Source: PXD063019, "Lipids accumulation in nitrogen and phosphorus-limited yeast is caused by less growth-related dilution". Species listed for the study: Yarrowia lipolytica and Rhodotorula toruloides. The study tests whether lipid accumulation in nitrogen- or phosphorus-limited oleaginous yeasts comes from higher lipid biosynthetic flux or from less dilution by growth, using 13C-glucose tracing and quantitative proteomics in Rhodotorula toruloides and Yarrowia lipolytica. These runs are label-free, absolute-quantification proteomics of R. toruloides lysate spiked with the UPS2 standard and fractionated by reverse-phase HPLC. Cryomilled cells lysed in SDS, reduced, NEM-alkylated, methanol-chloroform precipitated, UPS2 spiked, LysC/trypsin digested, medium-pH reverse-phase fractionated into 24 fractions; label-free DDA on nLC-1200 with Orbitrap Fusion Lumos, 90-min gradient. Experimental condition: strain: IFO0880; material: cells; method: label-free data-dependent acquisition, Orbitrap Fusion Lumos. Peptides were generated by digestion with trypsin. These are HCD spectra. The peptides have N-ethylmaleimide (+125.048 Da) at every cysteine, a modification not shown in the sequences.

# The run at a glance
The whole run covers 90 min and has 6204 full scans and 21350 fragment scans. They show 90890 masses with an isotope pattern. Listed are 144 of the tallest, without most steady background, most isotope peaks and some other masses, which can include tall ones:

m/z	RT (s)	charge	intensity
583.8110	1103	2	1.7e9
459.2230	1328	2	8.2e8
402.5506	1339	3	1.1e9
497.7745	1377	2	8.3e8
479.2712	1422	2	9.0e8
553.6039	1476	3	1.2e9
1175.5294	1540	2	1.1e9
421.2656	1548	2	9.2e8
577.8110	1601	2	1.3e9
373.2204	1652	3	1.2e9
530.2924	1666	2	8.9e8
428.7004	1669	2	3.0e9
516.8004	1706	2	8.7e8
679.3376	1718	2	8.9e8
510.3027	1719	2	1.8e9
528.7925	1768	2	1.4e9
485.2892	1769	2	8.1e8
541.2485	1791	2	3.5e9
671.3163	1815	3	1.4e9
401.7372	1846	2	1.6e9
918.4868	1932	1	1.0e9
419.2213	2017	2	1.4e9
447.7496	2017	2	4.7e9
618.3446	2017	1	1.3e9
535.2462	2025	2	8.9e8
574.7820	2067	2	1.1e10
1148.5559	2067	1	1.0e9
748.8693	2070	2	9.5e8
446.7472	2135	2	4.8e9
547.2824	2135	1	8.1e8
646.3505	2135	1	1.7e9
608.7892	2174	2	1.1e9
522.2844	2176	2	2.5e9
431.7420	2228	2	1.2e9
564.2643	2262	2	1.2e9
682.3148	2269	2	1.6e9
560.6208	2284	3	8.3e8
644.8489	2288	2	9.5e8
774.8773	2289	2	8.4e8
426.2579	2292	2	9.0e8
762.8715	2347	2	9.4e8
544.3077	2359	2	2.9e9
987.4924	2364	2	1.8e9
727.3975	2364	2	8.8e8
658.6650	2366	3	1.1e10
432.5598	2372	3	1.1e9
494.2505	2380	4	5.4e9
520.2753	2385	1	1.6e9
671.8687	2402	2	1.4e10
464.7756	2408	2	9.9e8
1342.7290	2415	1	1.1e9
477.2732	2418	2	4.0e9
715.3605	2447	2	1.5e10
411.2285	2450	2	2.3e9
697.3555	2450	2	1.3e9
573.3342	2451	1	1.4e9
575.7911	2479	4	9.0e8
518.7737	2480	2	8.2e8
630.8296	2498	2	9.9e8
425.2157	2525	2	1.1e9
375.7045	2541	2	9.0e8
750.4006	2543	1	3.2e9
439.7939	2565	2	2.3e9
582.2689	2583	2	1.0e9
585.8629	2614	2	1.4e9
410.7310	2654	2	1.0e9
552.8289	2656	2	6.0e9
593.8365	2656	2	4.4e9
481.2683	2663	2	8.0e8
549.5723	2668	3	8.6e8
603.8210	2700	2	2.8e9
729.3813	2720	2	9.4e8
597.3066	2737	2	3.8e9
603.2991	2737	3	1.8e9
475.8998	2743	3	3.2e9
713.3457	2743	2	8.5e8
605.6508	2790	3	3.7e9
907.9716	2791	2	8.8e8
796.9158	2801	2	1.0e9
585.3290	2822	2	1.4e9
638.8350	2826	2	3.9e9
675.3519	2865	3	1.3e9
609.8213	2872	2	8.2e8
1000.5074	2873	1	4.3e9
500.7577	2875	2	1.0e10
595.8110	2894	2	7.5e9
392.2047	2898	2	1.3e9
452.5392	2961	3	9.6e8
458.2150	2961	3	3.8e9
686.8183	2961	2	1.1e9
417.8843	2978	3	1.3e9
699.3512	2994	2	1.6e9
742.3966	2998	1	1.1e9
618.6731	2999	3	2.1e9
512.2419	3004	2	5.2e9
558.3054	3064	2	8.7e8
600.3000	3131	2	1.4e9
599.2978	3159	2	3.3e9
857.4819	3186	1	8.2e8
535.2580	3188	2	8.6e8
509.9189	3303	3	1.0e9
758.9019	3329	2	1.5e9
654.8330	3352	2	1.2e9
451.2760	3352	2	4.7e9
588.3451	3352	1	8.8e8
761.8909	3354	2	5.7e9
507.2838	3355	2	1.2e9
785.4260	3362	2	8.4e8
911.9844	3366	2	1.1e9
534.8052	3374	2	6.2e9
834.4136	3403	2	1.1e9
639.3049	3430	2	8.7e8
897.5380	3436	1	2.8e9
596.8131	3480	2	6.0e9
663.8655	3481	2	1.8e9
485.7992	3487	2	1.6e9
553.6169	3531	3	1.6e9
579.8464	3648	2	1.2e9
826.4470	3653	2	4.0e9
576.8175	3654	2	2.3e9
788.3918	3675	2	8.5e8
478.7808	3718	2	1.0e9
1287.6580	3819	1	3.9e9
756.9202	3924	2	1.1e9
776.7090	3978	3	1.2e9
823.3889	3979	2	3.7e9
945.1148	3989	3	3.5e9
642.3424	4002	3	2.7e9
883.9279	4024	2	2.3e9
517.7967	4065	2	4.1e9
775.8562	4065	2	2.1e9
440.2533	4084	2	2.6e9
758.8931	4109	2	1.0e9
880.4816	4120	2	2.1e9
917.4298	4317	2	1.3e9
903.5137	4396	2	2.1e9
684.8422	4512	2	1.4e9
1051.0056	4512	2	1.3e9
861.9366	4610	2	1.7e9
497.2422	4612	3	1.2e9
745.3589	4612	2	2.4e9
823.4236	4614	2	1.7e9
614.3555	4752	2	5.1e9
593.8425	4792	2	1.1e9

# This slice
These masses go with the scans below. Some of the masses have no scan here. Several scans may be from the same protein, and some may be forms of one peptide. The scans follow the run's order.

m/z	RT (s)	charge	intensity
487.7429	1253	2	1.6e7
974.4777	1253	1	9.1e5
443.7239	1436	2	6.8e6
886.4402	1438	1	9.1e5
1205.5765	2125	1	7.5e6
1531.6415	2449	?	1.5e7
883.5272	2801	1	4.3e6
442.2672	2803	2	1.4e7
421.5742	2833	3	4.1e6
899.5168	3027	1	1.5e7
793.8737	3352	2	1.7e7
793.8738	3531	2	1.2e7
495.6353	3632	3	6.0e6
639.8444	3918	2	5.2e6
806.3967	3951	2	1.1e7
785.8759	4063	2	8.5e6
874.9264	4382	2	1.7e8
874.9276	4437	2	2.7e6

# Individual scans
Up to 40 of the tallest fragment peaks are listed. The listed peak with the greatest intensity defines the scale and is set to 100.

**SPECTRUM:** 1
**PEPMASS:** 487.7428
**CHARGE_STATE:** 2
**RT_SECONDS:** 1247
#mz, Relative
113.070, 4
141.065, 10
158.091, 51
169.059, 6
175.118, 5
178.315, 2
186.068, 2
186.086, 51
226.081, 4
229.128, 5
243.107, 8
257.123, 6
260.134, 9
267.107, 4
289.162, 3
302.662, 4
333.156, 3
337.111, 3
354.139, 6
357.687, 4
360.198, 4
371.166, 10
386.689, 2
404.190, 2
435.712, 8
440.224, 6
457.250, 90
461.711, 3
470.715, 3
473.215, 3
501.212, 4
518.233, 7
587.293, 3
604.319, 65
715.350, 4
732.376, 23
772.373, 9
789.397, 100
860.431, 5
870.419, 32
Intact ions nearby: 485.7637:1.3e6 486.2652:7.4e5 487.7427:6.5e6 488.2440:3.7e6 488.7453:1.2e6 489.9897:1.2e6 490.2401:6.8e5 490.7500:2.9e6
Matched peaks:
175.12	y1 +R
289.16	y2 +N
360.20	y3 +A
457.25	y4 +P
229.13	y4++
604.32	y5 +F
302.66	y5++
732.38	y6 +Q
789.40	y7 +G
860.43	y8 +A
186.09	b2 +NA
243.11	b3 +G
371.17	b4 +Q
518.23	b5 +F
440.22	y4-NH3
587.29	y5-NH3
715.35	y6-NH3
772.37	y7-NH3
386.69	y7-NH3++
169.06	b2-NH3
226.08	b3-NH3
354.14	b4-NH3
501.21	b5-NH3
158.09	a2
257.12	AGQ internal
333.16	GQF internal
404.19	AGQF internal
Call: NAGQFPANR (99%)

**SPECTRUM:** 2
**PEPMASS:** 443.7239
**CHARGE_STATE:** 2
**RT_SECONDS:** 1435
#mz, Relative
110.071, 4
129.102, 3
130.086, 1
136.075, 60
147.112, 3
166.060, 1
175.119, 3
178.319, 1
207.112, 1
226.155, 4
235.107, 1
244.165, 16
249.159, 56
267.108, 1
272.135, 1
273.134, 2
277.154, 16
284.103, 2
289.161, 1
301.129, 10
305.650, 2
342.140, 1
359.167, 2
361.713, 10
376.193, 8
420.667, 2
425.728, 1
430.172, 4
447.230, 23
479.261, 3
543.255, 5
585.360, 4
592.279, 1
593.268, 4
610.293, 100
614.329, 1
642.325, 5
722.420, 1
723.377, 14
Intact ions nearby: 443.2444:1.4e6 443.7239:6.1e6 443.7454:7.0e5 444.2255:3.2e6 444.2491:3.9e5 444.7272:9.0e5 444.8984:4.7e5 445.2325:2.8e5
Matched peaks:
175.12	y1 +R
289.16	y2 +N
376.19	y3 +S
447.23	y4 +A
610.29	y5 +Y
305.65	y5++
723.38	y6 +L
277.15	b2 +YL
272.14	y2-NH3
359.17	y3-NH3
592.28	y5-H2O
593.27	y5-NH3
249.16	a2
207.11	YA-CO internal
235.11	YA internal
136.08	Imm-Y
Call: YLYASNR (99%)

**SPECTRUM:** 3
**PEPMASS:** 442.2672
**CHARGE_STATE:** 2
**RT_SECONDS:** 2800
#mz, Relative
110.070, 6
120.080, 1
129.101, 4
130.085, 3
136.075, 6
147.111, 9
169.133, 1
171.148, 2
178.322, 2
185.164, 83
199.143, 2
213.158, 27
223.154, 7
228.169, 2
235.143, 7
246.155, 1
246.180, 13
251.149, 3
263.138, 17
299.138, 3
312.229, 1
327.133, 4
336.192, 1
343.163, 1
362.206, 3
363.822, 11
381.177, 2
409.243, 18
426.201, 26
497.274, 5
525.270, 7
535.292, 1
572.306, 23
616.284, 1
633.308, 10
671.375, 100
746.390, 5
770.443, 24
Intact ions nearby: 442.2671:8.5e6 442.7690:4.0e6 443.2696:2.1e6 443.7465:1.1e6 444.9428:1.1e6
Matched peaks:
147.11	y1 +K
246.18	y2 +V
409.24	y3 +Y
572.31	y4 +Y
671.38	y5 +V
336.19	y5++
770.44	y6 +V
213.16	b2 +LV
312.23	b3 +V
129.10	y1-H2O
130.09	y1-NH3
228.17	y2-H2O
185.16	a2
171.15	VV-CO internal
199.14	VV internal
235.14	VY-CO internal
263.14	VY internal
299.14	YY-CO internal
327.13	YY internal
362.21	VVY internal
426.20	VYY internal
525.27	VVYY internal
136.08	Imm-Y
Call: LVVYYVK (99%)

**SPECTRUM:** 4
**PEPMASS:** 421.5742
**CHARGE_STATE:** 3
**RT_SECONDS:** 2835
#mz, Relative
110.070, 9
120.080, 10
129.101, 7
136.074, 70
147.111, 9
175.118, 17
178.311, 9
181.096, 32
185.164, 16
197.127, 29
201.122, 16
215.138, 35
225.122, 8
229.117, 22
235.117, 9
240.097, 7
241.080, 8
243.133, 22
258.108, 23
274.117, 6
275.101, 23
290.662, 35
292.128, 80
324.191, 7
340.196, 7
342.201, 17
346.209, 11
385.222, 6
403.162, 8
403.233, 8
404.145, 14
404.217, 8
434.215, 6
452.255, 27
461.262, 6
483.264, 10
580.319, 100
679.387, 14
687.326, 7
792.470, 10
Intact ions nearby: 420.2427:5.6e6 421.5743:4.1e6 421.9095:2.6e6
Matched peaks:
147.11	y1 +K
346.21	y3 +AQ
483.26	y4 +H
580.32	y5 +P
290.66	y5++
679.39	y6 +V
340.20	y6++
792.47	y7 +L
461.26	y8++ +E
243.13	b2 +EL
342.20	b3 +V
129.10	y1-H2O
452.26	y8-H2O++
225.12	b2-H2O
324.19	b3-H2O
215.14	a2
197.13	VP internal
201.12	VE-CO internal
229.12	VE internal
235.12	PH internal
434.22	PHAQ internal
110.07	Imm-H
Call: ELVELVPHAQK (99%)

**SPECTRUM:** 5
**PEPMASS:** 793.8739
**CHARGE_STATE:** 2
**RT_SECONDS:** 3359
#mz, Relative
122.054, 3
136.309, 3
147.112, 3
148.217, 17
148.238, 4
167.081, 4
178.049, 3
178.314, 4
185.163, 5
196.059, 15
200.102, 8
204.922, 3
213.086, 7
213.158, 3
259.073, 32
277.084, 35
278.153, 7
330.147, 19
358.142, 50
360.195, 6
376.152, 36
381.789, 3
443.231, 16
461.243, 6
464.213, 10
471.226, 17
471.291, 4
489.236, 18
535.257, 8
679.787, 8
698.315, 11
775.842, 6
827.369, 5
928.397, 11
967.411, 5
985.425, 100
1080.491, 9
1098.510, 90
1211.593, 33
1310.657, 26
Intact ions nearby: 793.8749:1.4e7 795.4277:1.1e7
Matched peaks:
147.11	y1 +K
278.15	y2 +M
464.21	y4 +GE
535.26	y5 +A
698.32	y6 +Y
928.40	y8 +TE
985.43	y9 +G
1098.51	y10 +L
1211.59	y11 +I
1310.66	y12 +V
277.08	b2 +EM[Oxidation]
376.15	b3 +V
489.24	b4 +I
967.41	y9-H2O
1080.49	y10-H2O
213.09	b2-CH4SO
259.07	b2-H2O
358.14	b3-H2O
471.23	b4-H2O
461.24	a4
185.16	VI-CO internal
213.16	VI internal
360.20	M[Oxidation]VI internal
Call: EM[Oxidation]VILGTEYAGEMK (99%)

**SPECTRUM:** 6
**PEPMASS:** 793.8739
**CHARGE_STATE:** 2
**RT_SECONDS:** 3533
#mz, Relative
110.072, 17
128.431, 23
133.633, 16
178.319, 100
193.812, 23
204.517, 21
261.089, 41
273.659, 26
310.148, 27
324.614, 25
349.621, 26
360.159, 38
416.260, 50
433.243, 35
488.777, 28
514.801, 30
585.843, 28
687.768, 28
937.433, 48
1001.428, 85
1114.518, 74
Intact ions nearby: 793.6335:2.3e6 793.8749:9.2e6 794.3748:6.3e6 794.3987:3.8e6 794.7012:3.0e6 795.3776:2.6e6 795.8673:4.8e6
Matched peaks:
1001.43	y9
1114.52	y10 +L
261.09	b2 +EM
360.16	b3 +V
Call: EMVILGTEYAGEM[Oxidation]K (90%)

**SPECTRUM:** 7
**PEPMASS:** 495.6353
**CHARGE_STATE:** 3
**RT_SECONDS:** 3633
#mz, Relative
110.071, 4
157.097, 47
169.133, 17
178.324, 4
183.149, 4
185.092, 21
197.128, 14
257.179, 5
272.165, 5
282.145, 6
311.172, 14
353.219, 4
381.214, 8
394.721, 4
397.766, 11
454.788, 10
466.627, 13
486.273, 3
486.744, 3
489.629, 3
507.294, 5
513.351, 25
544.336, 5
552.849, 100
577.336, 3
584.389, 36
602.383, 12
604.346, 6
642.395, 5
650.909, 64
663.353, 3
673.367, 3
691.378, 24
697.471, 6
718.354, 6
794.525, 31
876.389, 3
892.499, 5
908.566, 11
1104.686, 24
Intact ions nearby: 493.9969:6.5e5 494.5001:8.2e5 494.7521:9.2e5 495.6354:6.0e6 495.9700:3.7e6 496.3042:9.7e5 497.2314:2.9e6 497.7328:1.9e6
Matched peaks:
513.35	y4
257.18	y4++
584.39	y5 +A
697.47	y6 +L
794.53	y7 +P
397.77	y7++
908.57	y8 +N
454.79	y8++
1104.69	y10 +PV
552.85	y10++
602.38	y11++ +V
650.91	y12++ +P
466.63	y13+++ +P
185.09	b2 +SP
282.15	b3 +P
381.21	b4 +V
577.34	b6 +PV
691.38	b7 +N
544.34	y10-NH3++
642.40	y12-NH3++
673.37	b7-H2O
157.10	a2
353.22	a4
489.63	parent-H2O+++
169.13	PV-CO internal
197.13	PV internal
311.17	PVN internal
507.29	PVPVN internal
604.35	PPVPVN internal
Call: SPPVPVNPLAPLRK (99%)

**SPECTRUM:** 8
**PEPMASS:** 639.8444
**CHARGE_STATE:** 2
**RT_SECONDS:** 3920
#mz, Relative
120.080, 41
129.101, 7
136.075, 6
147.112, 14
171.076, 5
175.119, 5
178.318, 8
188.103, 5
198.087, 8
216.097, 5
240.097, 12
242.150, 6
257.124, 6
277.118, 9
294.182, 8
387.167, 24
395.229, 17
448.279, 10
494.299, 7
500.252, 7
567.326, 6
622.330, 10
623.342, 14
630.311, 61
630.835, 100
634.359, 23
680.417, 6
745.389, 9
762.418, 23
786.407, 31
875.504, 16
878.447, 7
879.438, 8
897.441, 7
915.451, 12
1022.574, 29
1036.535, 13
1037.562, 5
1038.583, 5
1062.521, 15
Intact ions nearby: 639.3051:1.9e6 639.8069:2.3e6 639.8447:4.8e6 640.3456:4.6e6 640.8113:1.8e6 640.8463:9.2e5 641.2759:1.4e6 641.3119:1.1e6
Matched peaks:
147.11	y1 +K
448.28	y4 +STI
634.36	y5 +W
762.42	y6 +Q
875.50	y7 +L
1022.57	y8 +F
257.12	b2 +QQ
129.10	y1-H2O
745.39	y6-NH3
240.10	b2-NH3
387.17	b3-NH3
500.25	b4-NH3
242.15	LQ internal
120.08	Imm-F
Call: QQFLQWSTIK (99%)
Probable co-eluting peptide: QSFEYEVTFK (2+, m/z 639.30): b2 216.10, y2 294.18, y3 395.23, y4 494.30, y5 623.34, y6 786.41, y7 915.45, y8 1062.52

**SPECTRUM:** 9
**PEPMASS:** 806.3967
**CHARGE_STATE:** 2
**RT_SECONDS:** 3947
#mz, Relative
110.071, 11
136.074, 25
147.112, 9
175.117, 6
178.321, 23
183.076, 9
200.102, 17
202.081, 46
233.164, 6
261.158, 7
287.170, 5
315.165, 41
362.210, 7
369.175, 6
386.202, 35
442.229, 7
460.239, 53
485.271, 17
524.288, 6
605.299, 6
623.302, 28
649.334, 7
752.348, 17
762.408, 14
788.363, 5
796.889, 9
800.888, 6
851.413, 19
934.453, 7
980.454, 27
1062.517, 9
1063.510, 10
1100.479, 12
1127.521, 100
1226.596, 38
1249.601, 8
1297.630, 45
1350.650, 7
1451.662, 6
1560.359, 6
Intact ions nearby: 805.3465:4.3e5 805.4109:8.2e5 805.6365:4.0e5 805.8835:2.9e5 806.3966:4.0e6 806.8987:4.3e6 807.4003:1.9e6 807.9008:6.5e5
Matched peaks:
147.11	y1 +K
460.24	y4 +PSE
623.30	y5 +Y
752.35	y6 +E
851.41	y7 +V
980.45	y8 +E
1127.52	y9 +F
1226.60	y10 +V
1297.63	y11 +A
202.08	b2 +SN
315.17	b3 +I
386.20	b4 +A
485.27	b5 +V
1249.60	b11
442.23	y4-H2O
369.18	b4-NH3
287.17	a3
136.07	Imm-Y
Call: SNIAVFEVEYPSEK (99%)

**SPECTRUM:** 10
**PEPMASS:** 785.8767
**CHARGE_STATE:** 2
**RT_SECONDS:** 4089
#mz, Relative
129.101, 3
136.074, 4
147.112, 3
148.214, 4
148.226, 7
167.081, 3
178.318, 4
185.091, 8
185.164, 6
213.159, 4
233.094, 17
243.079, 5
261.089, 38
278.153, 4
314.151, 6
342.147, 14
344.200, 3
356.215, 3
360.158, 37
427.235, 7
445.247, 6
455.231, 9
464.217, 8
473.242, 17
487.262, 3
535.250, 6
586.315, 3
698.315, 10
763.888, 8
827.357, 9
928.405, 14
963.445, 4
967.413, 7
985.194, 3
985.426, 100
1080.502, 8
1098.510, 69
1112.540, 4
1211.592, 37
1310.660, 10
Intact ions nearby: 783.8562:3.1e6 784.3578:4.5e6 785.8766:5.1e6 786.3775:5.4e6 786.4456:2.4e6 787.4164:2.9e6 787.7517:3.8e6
Relative to scan 5, the neutral mass is about 15.99 Da lighter. The peaks in common include scan 5's y4, y5, y6, y8, y9, y10, y11 and y12. Shifted by that mass: that scan's b2 to 261.09, b3 to 360.16, b4 to 473.24.
Matched peaks:
147.11	y1 +K
278.15	y2 +M
464.22	y4 +GE
535.25	y5 +A
698.32	y6 +Y
827.36	y7 +E
928.41	y8 +T
985.43	y9 +G
1098.51	y10 +L
1211.59	y11 +I
1310.66	y12 +V
261.09	b2 +EM
360.16	b3 +V
473.24	b4 +I
129.10	y1-H2O
967.41	y9-H2O
1080.50	y10-H2O
243.08	b2-H2O
342.15	b3-H2O
455.23	b4-H2O
233.09	a2
445.25	a4
185.16	VI-CO internal
213.16	VI internal
344.20	MVI internal
136.07	Imm-Y
Call: EMVILGTEYAGEMK (99%)

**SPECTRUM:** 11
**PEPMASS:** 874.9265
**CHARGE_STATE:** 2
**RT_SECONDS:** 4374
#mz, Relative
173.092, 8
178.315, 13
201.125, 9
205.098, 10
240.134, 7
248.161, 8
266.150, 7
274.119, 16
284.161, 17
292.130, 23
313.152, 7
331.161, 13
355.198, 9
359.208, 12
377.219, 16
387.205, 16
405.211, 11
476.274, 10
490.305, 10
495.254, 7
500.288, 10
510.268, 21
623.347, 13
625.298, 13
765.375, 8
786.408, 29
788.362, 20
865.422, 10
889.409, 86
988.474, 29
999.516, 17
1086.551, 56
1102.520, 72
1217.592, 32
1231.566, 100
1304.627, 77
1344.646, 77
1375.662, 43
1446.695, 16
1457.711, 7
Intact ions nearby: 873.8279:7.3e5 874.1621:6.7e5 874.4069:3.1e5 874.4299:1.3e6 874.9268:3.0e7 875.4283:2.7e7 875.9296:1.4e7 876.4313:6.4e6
Matched peaks:
510.27	y4
625.30	y5 +D
788.36	y6 +Y
889.41	y7 +T
988.47	y8 +V
1102.52	y9 +N
1231.57	y10 +E
1344.65	y11 +L
205.10	b2 +FG
292.13	b3 +S
405.21	b4 +I
274.12	b3-H2O
387.21	b4-H2O
500.29	b5-H2O
377.22	a4
173.09	AT internal
201.13	SI internal
Call: FGSILENVTYDYATR (99%)

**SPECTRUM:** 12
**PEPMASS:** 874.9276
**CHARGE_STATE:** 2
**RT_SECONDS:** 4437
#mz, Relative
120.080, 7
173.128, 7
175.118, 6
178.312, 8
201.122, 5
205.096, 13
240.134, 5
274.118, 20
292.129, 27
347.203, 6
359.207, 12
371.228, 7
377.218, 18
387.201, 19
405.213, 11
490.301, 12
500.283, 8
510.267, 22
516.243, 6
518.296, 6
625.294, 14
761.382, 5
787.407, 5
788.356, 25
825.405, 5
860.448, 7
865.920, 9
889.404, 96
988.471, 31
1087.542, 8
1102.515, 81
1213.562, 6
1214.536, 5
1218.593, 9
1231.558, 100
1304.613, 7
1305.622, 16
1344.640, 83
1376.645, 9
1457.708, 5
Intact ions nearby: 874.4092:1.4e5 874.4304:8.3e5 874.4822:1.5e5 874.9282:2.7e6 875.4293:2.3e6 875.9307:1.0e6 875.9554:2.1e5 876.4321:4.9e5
The same precursor as scan 11. Recurring here: that scan's y4, y5, y6, y7, y8, y9, y10 and y11.
Matched peaks:
175.12	y1 +R
347.20	y3 +AT
510.27	y4 +Y
625.29	y5 +D
788.36	y6 +Y
889.40	y7 +T
988.47	y8 +V
1102.52	y9 +N
1231.56	y10 +E
1344.64	y11 +L
205.10	b2 +FG
292.13	b3 +S
405.21	b4 +I
518.30	b5 +L
761.38	b7 +EN
860.45	b8 +V
1214.54	y10-NH3
274.12	b3-H2O
387.20	b4-H2O
500.28	b5-H2O
377.22	a4
490.30	a5
865.92	parent-H2O++
173.13	SI-CO internal
201.12	SI internal
371.23	GSIL internal
120.08	Imm-F
Call: FGSILENVTYDYATR (99%)

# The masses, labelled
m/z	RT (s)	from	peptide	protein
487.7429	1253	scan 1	NAGQFPANR	Phosphoenolpyruvate carboxykinase (ATP) (A0A2S9ZY59)
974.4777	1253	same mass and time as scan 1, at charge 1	NAGQFPANR	Phosphoenolpyruvate carboxykinase (ATP) (A0A2S9ZY59)
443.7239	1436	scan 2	YLYASNR	Lactonase, 7-bladed beta-propeller-domain containing protein (A0A0K3CI89)
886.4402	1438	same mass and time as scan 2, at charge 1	YLYASNR	Lactonase, 7-bladed beta-propeller-domain containing protein (A0A0K3CI89)
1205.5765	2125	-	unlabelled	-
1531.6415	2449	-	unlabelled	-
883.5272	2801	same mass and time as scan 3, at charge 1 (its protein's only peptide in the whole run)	LVVYYVK	FGENESH: predicted gene_3.244 protein (A0A0K3CBC3) (rests on one peptide)
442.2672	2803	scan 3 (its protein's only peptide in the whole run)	LVVYYVK	FGENESH: predicted gene_3.244 protein (A0A0K3CBC3) (rests on one peptide)
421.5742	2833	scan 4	ELVELVPHAQK	Uncharacterized protein (A0A2T0A3E3)
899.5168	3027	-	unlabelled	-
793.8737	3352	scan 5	EM[Oxidation]VILGTEYAGEMK	Phosphoenolpyruvate carboxykinase (ATP) (A0A2S9ZY59)
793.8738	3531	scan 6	EMVILGTEYAGEM[Oxidation]K	Phosphoenolpyruvate carboxykinase (ATP) (A0A2S9ZY59)
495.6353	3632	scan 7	SPPVPVNPLAPLRK	Uncharacterized protein (A0A2T0A3E3)
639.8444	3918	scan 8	QQFLQWSTIK	DNA 3'-5' helicase (A0A0K3CDU2)
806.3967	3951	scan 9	SNIAVFEVEYPSEK	Lactonase, 7-bladed beta-propeller-domain containing protein (A0A0K3CI89)
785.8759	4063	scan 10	EMVILGTEYAGEMK	Phosphoenolpyruvate carboxykinase (ATP) (A0A2S9ZY59)
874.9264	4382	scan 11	FGSILENVTYDYATR	Phosphoenolpyruvate carboxykinase (ATP) (A0A2S9ZY59)
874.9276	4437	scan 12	FGSILENVTYDYATR	Phosphoenolpyruvate carboxykinase (ATP) (A0A2S9ZY59)

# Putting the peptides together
- Scans 1, 5, 6, 10, 11 and 12: 3 peptides of Phosphoenolpyruvate carboxykinase (ATP) (AAT19DRAFT_10841, A0A2S9ZY59). These scans cover residues 289-297, 316-329 and 424-438 of its 662 residues.
- Scans 2 and 9: 2 peptides of Lactonase, 7-bladed beta-propeller-domain containing protein (FGENESH: predicted gene_5.337, A0A0K3CI89). These scans cover residues 217-230 and 270-276 of its 375 residues.
- Scans 4 and 7: 2 peptides of Uncharacterized protein (AAT19DRAFT_16439, A0A2T0A3E3). These scans cover residues 355-368 and 485-495 of its 633 residues.